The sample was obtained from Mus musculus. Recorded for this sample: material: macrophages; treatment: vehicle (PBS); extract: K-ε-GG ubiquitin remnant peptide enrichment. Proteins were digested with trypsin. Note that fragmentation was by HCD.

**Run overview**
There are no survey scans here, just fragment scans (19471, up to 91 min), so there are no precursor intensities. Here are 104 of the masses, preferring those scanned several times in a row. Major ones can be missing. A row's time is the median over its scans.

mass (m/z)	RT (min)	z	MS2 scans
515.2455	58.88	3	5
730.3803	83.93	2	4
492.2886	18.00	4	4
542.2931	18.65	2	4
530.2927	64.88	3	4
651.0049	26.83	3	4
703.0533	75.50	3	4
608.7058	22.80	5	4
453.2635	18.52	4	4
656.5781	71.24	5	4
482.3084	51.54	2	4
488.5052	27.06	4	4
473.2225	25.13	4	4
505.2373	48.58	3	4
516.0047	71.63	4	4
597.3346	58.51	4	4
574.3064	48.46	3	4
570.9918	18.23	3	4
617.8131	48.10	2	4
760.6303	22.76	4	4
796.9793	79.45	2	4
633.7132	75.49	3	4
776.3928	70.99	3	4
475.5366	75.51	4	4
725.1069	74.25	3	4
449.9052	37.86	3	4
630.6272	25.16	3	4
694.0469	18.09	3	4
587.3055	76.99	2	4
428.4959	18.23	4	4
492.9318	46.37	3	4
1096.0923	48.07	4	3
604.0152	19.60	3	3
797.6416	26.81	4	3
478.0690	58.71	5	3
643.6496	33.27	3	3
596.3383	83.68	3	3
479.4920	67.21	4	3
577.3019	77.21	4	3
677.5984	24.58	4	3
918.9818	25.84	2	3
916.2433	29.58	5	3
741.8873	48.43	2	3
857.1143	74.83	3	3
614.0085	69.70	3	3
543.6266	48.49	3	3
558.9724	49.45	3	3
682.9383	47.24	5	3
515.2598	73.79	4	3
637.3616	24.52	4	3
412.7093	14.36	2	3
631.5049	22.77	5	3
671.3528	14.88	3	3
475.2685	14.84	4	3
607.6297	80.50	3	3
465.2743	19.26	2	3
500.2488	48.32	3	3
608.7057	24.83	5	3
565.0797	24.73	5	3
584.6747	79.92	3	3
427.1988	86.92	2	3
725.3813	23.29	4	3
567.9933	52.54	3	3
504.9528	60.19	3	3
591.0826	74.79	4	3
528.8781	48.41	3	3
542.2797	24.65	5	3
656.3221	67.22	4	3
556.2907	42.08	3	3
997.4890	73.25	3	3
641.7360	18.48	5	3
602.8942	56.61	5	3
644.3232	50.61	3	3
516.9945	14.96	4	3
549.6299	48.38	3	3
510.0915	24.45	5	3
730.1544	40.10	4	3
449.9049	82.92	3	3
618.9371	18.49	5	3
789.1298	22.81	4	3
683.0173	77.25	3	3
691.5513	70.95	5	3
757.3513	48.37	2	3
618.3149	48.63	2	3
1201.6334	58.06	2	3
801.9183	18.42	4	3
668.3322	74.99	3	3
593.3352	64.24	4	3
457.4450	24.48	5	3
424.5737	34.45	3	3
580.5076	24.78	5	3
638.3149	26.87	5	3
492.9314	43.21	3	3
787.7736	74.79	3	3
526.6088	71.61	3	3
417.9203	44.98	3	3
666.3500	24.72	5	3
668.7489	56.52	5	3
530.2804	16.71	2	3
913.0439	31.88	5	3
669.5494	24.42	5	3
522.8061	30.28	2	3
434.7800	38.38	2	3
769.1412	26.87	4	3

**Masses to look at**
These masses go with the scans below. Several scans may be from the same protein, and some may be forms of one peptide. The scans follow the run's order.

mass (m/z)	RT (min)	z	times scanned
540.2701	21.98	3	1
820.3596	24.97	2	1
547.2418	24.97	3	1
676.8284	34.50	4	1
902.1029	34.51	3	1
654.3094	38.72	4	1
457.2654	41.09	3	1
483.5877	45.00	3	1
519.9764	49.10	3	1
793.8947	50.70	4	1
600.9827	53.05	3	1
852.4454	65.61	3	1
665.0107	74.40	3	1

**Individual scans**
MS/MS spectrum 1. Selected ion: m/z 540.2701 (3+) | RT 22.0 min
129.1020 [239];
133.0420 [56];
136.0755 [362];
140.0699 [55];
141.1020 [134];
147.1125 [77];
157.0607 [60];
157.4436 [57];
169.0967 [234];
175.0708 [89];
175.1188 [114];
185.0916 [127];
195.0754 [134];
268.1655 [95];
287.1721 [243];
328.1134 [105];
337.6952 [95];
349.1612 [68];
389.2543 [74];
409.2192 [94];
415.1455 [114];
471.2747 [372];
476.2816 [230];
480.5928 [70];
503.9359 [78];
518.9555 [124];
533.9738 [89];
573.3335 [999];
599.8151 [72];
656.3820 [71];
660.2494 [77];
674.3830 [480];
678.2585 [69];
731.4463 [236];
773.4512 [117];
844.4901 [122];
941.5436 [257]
Assignment: ETDSSSAPAVTPSK(gg)K, probability 0.99
From: Ubiquitin carboxyl-terminal hydrolase 14 (Usp14, Q9JMA1)
Labelled peaks:
147.1125	y1
389.2543	y2
476.2816	y3
573.3335	y4
287.1721	y4^2
674.3830	y5
337.6952	y5^2
773.4512	y6
844.4901	y7
941.5436	y8
471.2747	y8^2
678.2585	b7
129.1020	y1-H2O
328.1134	b3-H2O
415.1455	b4-H2O
660.2494	b7-H2O
141.1020	internal AP-CO
157.0607	internal SS-H2O
169.0967	internal AP
175.0708	internal SS
185.0916	internal PS
268.1655	internal PAV

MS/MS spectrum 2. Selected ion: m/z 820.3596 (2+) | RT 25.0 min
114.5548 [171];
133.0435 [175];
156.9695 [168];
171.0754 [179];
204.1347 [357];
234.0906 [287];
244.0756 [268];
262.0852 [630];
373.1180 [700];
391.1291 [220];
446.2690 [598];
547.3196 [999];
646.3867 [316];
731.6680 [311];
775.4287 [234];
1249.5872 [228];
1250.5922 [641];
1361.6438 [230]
Assignment: C(cam)TESEEEEVTK(gg)GK, probability 0.99
From: Ubiquitin carboxyl-terminal hydrolase 14 (Usp14, Q9JMA1)
Labelled peaks:
204.1347	y2
446.2690	y3
547.3196	y4
646.3867	y5
775.4287	y6
1249.5872	y10
262.0852	b2
391.1291	b3
244.0756	b2-H2O
373.1180	b3-H2O
133.0435	a1
234.0906	a2

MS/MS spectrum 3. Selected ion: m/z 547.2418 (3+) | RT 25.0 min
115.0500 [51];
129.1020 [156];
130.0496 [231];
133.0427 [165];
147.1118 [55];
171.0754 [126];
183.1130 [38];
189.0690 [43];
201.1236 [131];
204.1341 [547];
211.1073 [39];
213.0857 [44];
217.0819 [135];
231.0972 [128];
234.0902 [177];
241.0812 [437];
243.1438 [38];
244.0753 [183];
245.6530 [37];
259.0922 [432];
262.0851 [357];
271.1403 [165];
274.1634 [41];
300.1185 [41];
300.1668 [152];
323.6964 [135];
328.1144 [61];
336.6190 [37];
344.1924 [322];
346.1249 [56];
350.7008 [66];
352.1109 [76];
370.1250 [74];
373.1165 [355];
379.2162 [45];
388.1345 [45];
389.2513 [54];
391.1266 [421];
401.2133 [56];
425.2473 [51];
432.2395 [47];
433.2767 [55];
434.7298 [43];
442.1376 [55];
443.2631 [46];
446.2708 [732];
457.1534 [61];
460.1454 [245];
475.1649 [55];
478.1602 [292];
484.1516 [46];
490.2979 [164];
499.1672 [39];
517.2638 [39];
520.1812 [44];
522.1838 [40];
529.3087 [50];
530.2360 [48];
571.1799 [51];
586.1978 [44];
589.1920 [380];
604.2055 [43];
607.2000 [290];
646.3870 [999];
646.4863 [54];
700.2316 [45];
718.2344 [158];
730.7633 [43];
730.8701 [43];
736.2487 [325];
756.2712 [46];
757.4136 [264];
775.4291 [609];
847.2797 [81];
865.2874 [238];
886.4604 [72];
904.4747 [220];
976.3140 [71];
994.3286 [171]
The same neutral mass as scan 2, at another charge and at about the same time. Recurring here: that scan's b2, b3, y2, y3, y5 and y6.
Assignment: C(cam)TESEEEEVTK(gg)GK, probability 0.99
From: Ubiquitin carboxyl-terminal hydrolase 14 (Usp14, Q9JMA1)
Labelled peaks:
147.1118	y1
204.1341	y2
446.2708	y3
274.1634	y4^2
646.3870	y5
323.6964	y5^2
775.4291	y6
904.4747	y7
517.2638	y8^2
262.0851	b2
391.1266	b3
478.1602	b4
607.2000	b5
736.2487	b6
865.2874	b7
994.3286	b8
129.1020	y1-H2O
529.3087	y4-H2O
757.4136	y6-H2O
379.2162	y6-H2O^2
886.4604	y7-H2O
244.0753	b2-H2O
373.1165	b3-H2O
460.1454	b4-H2O
589.1920	b5-H2O
718.2344	b6-H2O
847.2797	b7-H2O
976.3140	b8-H2O
133.0427	a1
234.0902	a2
183.1130	internal VT-H2O
201.1236	internal VT
213.0857	internal TE-H2O
217.0819	internal ES
231.0972	internal TE
241.0812	internal EE-H2O
259.0922	internal EE
300.1668	internal K(gg)G
328.1144	internal ESE-H2O
344.1924	internal TK(gg)
346.1249	internal ESE
370.1250	internal EEE-H2O
388.1345	internal EEE
401.2133	internal TK(gg)G
425.2473	internal VTK(gg)-H2O
443.2631	internal VTK(gg)
475.1649	internal ESEE

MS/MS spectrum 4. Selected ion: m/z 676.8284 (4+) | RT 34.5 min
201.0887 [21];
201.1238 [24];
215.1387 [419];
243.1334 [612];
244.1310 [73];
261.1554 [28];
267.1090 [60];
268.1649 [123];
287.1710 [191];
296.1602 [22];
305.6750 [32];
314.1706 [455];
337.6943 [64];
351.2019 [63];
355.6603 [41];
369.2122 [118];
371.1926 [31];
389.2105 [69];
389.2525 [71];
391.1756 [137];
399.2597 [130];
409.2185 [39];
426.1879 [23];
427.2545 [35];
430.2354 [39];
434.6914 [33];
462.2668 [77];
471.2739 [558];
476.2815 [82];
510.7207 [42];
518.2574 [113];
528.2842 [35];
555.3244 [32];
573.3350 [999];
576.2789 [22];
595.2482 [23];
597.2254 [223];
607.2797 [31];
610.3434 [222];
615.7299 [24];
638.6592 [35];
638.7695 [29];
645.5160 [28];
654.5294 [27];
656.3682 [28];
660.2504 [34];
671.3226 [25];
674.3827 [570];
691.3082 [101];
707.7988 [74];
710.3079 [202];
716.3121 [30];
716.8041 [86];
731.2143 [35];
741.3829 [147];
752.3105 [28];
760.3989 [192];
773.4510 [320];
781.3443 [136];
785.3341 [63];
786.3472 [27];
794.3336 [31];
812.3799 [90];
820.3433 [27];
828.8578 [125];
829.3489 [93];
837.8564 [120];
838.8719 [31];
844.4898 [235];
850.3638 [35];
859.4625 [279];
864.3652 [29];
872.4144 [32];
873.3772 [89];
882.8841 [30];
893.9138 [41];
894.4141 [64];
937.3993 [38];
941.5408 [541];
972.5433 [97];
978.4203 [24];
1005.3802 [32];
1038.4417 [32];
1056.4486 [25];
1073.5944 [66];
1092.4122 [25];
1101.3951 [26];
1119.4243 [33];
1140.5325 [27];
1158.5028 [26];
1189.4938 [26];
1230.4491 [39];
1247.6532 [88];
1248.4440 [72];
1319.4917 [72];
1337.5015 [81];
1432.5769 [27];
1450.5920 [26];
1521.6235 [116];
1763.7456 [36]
Compared with scan 1, this peptide measures about 1085.50 Da heavier. Shared peaks include that scan's y4, y4^2, y5, y5^2, y6, y7, y8 and y8^2. Shifted by that mass: scan 1's b7 to 1763.7456 (b17 here).
Assignment: LEAIEDDSGRETDSSSAPAVTPSK(gg)K, probability 0.98
From: Ubiquitin carboxyl-terminal hydrolase 14 (Usp14, Q9JMA1)
Labelled peaks:
389.2525	y2
476.2815	y3
573.3350	y4
287.1710	y4^2
674.3827	y5
337.6943	y5^2
773.4510	y6
844.4898	y7
941.5408	y8
471.2739	y8^2
243.1334	b2
314.1706	b3
427.2545	b4
671.3226	b6
786.3472	b7
873.3772	b8
716.3121	b13^2
1763.7456	b17
555.3244	y4-H2O
656.3682	y5-H2O
462.2668	y8-H2O^2
296.1602	b3-H2O
707.7988	b13-NH3^2
794.3336	b15-H2O^2
837.8564	b16-H2O^2
215.1387	a2
399.2597	a4
201.0887	internal EA
201.1238	internal VT
268.1649	internal PAV
369.2122	internal PAVT

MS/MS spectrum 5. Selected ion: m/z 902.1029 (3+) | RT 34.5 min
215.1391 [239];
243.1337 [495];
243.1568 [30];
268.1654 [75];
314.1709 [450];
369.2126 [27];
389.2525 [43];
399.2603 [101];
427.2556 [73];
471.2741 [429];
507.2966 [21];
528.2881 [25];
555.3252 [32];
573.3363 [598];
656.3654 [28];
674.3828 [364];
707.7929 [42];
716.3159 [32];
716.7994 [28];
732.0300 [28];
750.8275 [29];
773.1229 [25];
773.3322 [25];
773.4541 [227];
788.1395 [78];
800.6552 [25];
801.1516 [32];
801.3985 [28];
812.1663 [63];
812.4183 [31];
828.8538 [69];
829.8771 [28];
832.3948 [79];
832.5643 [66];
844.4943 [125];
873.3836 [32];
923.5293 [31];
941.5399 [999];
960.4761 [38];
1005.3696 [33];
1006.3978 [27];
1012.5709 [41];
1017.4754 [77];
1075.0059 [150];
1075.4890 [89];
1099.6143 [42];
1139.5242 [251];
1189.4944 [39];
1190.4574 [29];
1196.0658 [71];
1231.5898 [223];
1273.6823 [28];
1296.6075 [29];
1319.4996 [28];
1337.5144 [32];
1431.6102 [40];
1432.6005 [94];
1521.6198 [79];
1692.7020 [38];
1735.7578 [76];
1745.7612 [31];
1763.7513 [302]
Same neutral mass as scan 4, in a different charge state and at about the same time. Shared peaks include scan 4's b17, y2, y4, y5, y6, y7, y8 and y8^2.
Assignment: LEAIEDDSGRETDSSSAPAVTPSK(gg)K, probability 0.99
From: Ubiquitin carboxyl-terminal hydrolase 14 (Usp14, Q9JMA1)
Labelled peaks:
389.2525	y2
573.3363	y4
674.3828	y5
773.4541	y6
844.4943	y7
941.5399	y8
471.2741	y8^2
1012.5709	y9
1099.6143	y10
1273.6823	y12
1017.4754	y19^2
1075.0059	y20^2
1139.5242	y21^2
1196.0658	y22^2
1231.5898	y23^2
243.1337	b2
314.1709	b3
427.2556	b4
873.3836	b8
1431.6102	b13
716.3159	b13^2
1692.7020	b16
1763.7513	b17
555.3252	y4-H2O
656.3654	y5-H2O
923.5293	y8-H2O
707.7929	b13-NH3^2
750.8275	b14-H2O^2
1745.7612	b17-H2O
215.1391	a2
399.2603	a4
1735.7578	a17
268.1654	internal PAV
369.2126	internal PAVT

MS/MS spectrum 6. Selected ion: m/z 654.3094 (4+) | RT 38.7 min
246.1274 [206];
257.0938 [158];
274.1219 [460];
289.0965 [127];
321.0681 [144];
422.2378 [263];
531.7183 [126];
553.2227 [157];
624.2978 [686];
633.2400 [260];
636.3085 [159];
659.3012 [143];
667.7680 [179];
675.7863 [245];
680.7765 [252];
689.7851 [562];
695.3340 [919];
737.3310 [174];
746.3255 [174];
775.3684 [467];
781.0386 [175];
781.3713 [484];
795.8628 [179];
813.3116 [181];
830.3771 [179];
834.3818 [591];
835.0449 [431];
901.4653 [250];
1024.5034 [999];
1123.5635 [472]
Assignment: LC(cam)C(cam)QNHPETHTLVSK(gg)ASDFQK, probability 0.90
From: NFX1-type zinc finger-containing protein 1 (Znfx1, Q8R151)
Labelled peaks:
422.2378	y3
624.2978	y5
695.3340	y6
1024.5034	y8
1123.5635	y9
901.4653	y15^2
781.0386	y19^3
834.3818	y20^3
274.1219	b2
813.3116	b6
689.7851	b11^2
746.3255	b12^2
795.8628	b13^2
680.7765	b11-H2O^2
830.3771	b14-H2O^2
246.1274	a2
289.0965	internal C(cam)Q
321.0681	internal C(cam)C(cam)

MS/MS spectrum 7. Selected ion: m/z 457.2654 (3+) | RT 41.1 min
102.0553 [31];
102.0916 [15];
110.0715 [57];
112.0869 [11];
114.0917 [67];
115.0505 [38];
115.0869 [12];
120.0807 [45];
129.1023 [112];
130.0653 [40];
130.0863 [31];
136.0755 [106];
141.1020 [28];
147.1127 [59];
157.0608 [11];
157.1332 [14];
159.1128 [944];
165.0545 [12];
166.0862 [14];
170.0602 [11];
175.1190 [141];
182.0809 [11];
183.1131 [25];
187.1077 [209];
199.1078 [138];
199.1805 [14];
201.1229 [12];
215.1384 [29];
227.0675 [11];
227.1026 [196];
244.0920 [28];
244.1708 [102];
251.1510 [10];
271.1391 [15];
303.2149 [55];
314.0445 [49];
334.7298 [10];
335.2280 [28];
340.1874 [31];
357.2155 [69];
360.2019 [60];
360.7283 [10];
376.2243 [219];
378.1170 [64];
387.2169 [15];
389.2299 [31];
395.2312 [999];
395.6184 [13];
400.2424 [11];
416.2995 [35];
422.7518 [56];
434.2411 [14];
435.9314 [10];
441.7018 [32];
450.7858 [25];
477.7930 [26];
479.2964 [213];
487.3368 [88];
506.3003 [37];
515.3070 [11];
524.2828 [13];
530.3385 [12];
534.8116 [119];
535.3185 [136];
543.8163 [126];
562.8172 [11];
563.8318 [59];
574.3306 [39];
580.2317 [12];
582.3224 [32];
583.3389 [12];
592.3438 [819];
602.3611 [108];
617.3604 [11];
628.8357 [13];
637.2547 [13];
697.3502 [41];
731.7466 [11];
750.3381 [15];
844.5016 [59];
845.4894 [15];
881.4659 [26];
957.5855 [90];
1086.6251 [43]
Assignment: SVPELK(gg)DALKR, probability 0.99
From: Ubiquitin carboxyl-terminal hydrolase 14 (Usp14, Q9JMA1)
Labelled peaks:
175.1190	y1
303.2149	y2
416.2995	y3
487.3368	y4
244.1708	y4^2
602.3611	y5
844.5016	y6
422.7518	y6^2
957.5855	y7
479.2964	y7^2
1086.6251	y8
543.8163	y8^2
592.3438	y9^2
395.2312	y9^3
187.1077	b2
534.8116	y8-H2O^2
583.3389	y9-H2O^2
159.1128	a2
199.1078	internal PE-CO
227.1026	internal PE
340.1874	internal PEL
582.3224	internal PELK(gg)
697.3502	internal PELK(gg)D
102.0553	immonium E
112.0869	immonium R-NH3
535.3185	y8-H2O^2+i

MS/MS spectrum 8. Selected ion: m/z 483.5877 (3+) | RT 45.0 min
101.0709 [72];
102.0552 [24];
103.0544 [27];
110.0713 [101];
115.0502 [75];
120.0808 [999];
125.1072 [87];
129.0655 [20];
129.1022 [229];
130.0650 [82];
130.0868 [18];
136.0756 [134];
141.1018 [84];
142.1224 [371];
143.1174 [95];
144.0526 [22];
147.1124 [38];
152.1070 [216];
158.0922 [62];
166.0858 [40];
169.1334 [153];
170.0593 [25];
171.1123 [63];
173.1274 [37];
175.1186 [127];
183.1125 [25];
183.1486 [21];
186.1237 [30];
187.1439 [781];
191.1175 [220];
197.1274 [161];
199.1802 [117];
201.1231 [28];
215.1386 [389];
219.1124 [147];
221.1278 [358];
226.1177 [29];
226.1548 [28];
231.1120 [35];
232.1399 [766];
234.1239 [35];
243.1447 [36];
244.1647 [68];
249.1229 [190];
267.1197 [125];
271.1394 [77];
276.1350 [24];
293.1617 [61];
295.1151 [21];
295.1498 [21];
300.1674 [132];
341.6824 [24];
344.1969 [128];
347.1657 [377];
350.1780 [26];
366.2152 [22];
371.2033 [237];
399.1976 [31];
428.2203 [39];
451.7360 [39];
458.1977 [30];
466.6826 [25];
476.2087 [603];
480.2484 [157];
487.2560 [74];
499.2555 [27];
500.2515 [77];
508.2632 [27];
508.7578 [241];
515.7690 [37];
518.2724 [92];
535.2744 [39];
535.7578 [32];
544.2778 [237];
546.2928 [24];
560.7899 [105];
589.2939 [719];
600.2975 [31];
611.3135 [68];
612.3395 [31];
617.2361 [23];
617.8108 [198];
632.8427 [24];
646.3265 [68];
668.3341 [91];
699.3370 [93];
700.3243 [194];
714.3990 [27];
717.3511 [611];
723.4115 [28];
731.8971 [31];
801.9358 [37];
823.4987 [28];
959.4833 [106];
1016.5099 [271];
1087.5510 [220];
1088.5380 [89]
Assignment: no peptide assigned

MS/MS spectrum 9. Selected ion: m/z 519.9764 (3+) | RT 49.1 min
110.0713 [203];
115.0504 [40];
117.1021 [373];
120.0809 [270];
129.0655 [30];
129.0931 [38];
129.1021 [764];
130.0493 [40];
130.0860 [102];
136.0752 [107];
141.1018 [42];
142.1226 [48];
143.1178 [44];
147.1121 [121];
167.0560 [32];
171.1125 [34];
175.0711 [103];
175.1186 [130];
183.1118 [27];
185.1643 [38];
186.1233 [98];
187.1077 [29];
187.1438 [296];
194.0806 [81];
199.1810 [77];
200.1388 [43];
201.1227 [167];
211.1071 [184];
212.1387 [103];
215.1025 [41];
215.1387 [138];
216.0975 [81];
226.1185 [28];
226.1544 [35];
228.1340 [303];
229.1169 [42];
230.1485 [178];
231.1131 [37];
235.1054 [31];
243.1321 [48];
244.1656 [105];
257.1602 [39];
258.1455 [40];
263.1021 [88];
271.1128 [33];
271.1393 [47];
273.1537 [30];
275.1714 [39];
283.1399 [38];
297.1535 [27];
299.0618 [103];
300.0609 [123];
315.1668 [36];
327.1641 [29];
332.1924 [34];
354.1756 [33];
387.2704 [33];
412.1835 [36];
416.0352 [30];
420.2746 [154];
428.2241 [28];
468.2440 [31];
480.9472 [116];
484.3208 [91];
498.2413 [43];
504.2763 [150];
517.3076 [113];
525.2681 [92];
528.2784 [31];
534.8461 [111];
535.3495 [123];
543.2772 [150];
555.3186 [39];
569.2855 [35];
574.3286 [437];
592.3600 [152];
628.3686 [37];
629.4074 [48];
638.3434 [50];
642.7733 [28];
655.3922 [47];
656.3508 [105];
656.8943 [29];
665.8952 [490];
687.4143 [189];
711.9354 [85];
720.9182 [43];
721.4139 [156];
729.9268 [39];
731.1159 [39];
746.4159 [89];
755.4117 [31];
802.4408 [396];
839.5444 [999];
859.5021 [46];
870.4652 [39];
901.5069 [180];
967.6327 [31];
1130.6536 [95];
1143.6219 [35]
Assignment: VQFDTKPLK(gg)LVR, probability 0.99
From: NFX1-type zinc finger-containing protein 1 (Znfx1, Q8R151)
Labelled peaks:
175.1186	y1
387.2704	y3
629.4074	y4
839.5444	y6
420.2746	y6^2
967.6327	y7
484.3208	y7^2
534.8461	y8^2
592.3600	y9^2
665.8952	y10^2
729.9268	y11^2
228.1340	b2
257.1602	y2-NH3
656.8943	y10-H2O^2
720.9182	y11-H2O^2
721.4139	y11-NH3^2
211.1071	b2-NH3
200.1388	a2
120.0809	immonium F
535.3495	y8^2+i

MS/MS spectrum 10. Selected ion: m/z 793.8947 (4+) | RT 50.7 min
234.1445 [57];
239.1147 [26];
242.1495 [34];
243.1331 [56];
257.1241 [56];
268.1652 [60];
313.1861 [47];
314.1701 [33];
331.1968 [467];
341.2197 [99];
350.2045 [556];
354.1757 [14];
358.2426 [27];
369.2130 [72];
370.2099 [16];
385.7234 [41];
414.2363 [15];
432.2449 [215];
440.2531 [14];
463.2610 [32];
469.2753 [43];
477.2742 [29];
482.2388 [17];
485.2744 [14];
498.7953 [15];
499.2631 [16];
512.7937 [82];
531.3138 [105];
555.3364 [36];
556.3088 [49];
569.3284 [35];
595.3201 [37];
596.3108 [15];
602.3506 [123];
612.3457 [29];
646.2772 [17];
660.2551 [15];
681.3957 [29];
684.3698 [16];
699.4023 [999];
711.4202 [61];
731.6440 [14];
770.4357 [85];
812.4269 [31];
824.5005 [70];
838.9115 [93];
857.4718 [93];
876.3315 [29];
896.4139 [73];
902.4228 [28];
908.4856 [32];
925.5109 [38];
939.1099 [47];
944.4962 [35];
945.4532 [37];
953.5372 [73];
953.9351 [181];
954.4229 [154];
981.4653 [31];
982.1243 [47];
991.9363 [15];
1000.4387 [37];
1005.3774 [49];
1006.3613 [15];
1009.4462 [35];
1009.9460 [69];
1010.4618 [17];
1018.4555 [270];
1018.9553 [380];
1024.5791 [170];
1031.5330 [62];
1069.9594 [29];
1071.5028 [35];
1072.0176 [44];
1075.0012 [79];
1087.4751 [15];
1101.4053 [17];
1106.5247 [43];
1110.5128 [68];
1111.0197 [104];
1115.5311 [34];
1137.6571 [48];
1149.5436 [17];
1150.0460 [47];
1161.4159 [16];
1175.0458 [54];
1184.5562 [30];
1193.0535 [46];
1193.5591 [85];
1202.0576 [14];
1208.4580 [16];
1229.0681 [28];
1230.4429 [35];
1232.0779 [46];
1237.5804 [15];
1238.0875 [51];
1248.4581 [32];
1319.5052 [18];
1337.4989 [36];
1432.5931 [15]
Assignment: VLQQK(gg)LEAIEDDSGRETDSSSAPAVTPSK, probability 0.99
From: Ubiquitin carboxyl-terminal hydrolase 14 (Usp14, Q9JMA1)
Labelled peaks:
234.1445	y2
331.1968	y3
432.2449	y4
531.3138	y5
602.3506	y6
699.4023	y7
350.2045	y7^2
770.4357	y8
385.7234	y8^2
857.4718	y9
944.4962	y10
1031.5330	y11
838.9115	y17^2
896.4139	y18^2
953.9351	y19^2
1018.4555	y20^2
1075.0012	y21^2
1110.5128	y22^2
1175.0458	y23^2
341.2197	b3
469.2753	b4
711.4202	b5
824.5005	b6
953.5372	b7
477.2742	b7^2
1024.5791	b8
512.7937	b8^2
1137.6571	b9
569.3284	b9^2
1071.5028	b18^2
1202.0576	b21^2
1237.5804	b22^2
313.1861	y3-H2O
314.1701	y3-NH3
414.2363	y4-H2O
681.3957	y7-H2O
1009.4462	y20-H2O^2
1009.9460	y20-NH3^2
1106.5247	b19-NH3^2
1149.5436	b20-H2O^2
1150.0460	b20-NH3^2
1193.0535	b21-H2O^2
1193.5591	b21-NH3^2
1229.0681	b22-NH3^2
242.1495	internal LQ
243.1331	internal LE
257.1241	internal QQ
268.1652	internal PAV
369.2130	internal PAVT
370.2099	internal LQQ
485.2744	internal K(gg)LE
499.2631	internal QQK(gg)
556.3088	internal K(gg)LEA
612.3457	internal LQQK(gg)
1018.9553	y20^2+i
1111.0197	y22^2+i

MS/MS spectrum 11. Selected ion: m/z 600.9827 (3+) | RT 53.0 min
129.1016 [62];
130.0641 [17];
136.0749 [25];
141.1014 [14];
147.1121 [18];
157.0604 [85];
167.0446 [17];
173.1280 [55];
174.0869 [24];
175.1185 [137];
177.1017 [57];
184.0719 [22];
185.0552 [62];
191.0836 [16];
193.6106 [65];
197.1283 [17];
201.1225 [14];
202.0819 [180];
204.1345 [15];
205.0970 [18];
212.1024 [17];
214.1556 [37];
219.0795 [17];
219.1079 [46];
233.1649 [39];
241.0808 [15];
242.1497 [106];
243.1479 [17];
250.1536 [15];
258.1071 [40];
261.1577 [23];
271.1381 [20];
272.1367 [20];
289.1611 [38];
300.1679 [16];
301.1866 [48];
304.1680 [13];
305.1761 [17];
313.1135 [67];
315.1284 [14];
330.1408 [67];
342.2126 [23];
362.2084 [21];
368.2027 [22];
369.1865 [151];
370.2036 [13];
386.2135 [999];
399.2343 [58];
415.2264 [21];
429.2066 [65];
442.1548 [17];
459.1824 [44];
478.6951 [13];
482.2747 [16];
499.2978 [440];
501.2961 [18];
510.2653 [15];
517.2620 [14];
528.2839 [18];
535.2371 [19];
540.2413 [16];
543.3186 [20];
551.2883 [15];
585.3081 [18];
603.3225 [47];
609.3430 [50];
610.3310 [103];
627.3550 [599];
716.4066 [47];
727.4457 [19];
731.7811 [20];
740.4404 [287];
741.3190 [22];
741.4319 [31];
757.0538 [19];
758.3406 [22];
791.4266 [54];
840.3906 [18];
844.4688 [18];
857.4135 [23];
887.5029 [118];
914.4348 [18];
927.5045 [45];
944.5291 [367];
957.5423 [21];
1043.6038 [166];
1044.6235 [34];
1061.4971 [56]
Assignment: SNQEGK(gg)VGFLQIPNR, probability 0.99
From: NFX1-type zinc finger-containing protein 1 (Znfx1, Q8R151)
Labelled peaks:
175.1185	y1
289.1611	y2
386.2135	y3
193.6106	y3^2
499.2978	y4
250.1536	y4^2
627.3550	y5
740.4404	y6
887.5029	y7
944.5291	y8
1043.6038	y9
202.0819	b2
330.1408	b3
459.1824	b4
758.3406	b6
857.4135	b7
429.2066	b7^2
914.4348	b8
1061.4971	b9
272.1367	y2-NH3
368.2027	y3-H2O
369.1865	y3-NH3
482.2747	y4-NH3
610.3310	y5-NH3
362.2084	y6-NH3^2
927.5045	y8-NH3
791.4266	y13-H2O^2
184.0719	b2-H2O
185.0552	b2-NH3
313.1135	b3-NH3
442.1548	b4-NH3
741.3190	b6-NH3
840.3906	b7-NH3
174.0869	a2
177.1017	internal GF-CO
205.0970	internal GF
212.1024	internal PN
214.1556	internal LQ-CO
233.1649	internal FL-CO
242.1497	internal LQ
258.1071	internal QE
261.1577	internal FL
300.1679	internal GK(gg)
315.1284	internal QEG
342.2126	internal K(gg)V
399.2343	internal GK(gg)V

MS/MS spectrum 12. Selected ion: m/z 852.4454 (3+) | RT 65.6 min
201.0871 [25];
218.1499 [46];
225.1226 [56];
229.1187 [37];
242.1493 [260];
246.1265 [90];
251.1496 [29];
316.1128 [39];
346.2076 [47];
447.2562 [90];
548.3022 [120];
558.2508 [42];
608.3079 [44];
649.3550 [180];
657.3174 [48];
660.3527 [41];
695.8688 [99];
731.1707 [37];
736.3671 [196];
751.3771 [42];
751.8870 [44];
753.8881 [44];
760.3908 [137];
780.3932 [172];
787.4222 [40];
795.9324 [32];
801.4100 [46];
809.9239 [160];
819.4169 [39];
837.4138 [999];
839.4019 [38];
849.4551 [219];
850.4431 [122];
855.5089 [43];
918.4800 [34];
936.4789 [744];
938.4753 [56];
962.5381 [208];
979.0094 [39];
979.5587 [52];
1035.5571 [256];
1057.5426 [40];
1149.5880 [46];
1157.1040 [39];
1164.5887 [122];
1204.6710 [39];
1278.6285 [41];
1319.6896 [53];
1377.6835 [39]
Assignment: LQEDLHILK(gg)DAEVVGMTTTGAAK at M+1, probability 0.99
From: NFX1-type zinc finger-containing protein 1 (Znfx1, Q8R151)
Labelled peaks:
218.1499	y2
346.2076	y4
447.2562	y5
548.3022	y6
649.3550	y7
780.3932	y8
837.4138	y9
936.4789	y10
1035.5571	y11
1164.5887	y12
1157.1040	y21^2
242.1493	b2
736.3671	b6
849.4551	b7
962.5381	b8
1204.6710	b9
1319.6896	b10
660.3527	b10^2
695.8688	b11^2
760.3908	b12^2
809.9239	b13^2
918.4800	y10-H2O
225.1226	b2-NH3
751.3771	b12-H2O^2
751.8870	b12-NH3^2
801.4100	b13-NH3^2
850.4431	b14-H2O^2
201.0871	internal AE
229.1187	internal DL
251.1496	internal LH
316.1128	internal DAE
558.2508	internal K(gg)DAE

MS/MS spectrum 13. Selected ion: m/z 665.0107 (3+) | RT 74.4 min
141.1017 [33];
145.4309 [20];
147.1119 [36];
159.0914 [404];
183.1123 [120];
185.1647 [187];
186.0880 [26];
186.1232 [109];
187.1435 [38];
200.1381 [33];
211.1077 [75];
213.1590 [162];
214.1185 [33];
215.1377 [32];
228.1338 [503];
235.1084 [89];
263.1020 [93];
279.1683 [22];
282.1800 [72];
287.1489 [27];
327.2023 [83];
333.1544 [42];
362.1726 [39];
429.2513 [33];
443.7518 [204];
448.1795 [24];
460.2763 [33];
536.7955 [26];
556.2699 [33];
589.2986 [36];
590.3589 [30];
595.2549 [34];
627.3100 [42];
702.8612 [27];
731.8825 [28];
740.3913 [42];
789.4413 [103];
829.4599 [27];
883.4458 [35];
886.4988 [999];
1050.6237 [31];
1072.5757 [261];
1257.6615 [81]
Assignment: INVFDFGQWPSK(gg)EALK, probability 0.98
From: NFX1-type zinc finger-containing protein 1 (Znfx1, Q8R151)
Labelled peaks:
147.1119	y1
460.2763	y4
789.4413	y6
886.4988	y7
443.7518	y7^2
1072.5757	y8
536.7955	y8^2
1257.6615	y10
702.8612	y11^2
883.4458	y14^2
228.1338	b2
327.2023	b3
589.2986	b5
211.1077	b2-NH3
200.1381	a2
186.0880	internal GQ
186.1232	internal NV-CO
214.1185	internal NV
235.1084	internal FD-CO
263.1020	internal FD
333.1544	internal FGQ
362.1726	internal VFD
448.1795	internal DFGQ
556.2699	internal PSK(gg)E
627.3100	internal PSK(gg)EA
740.3913	internal PSK(gg)EAL
159.0914	immonium W

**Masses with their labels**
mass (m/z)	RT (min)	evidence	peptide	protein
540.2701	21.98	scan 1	ETDSSSAPAVTPSK(gg)K	Usp14
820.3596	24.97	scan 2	C(cam)TESEEEEVTK(gg)GK	Usp14
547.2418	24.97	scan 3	C(cam)TESEEEEVTK(gg)GK	Usp14
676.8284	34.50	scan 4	LEAIEDDSGRETDSSSAPAVTPSK(gg)K	Usp14
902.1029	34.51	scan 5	LEAIEDDSGRETDSSSAPAVTPSK(gg)K	Usp14
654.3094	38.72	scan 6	LC(cam)C(cam)QNHPETHTLVSK(gg)ASDFQK	Znfx1
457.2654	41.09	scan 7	SVPELK(gg)DALKR	Usp14
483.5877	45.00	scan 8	unknown	-
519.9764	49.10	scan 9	VQFDTKPLK(gg)LVR	Znfx1
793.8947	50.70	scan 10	VLQQK(gg)LEAIEDDSGRETDSSSAPAVTPSK	Usp14
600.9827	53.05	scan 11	SNQEGK(gg)VGFLQIPNR	Znfx1
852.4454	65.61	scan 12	LQEDLHILK(gg)DAEVVGMTTTGAAK at M+1	Znfx1
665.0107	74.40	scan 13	INVFDFGQWPSK(gg)EALK	Znfx1

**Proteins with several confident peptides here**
- Scans 1, 2, 3, 4, 5, 7 and 10: 5 peptides of Ubiquitin carboxyl-terminal hydrolase 14 (Usp14, Q9JMA1). These scans cover residues 125-135, 210-239 and 257-269 of its 493 residues.
- Scans 6, 9, 11, 12 and 13: 5 peptides of NFX1-type zinc finger-containing protein 1 (Znfx1, Q8R151). These scans cover residues 423-434, 575-590, 961-983, 1195-1209 and 1255-1275 of its 1909 residues.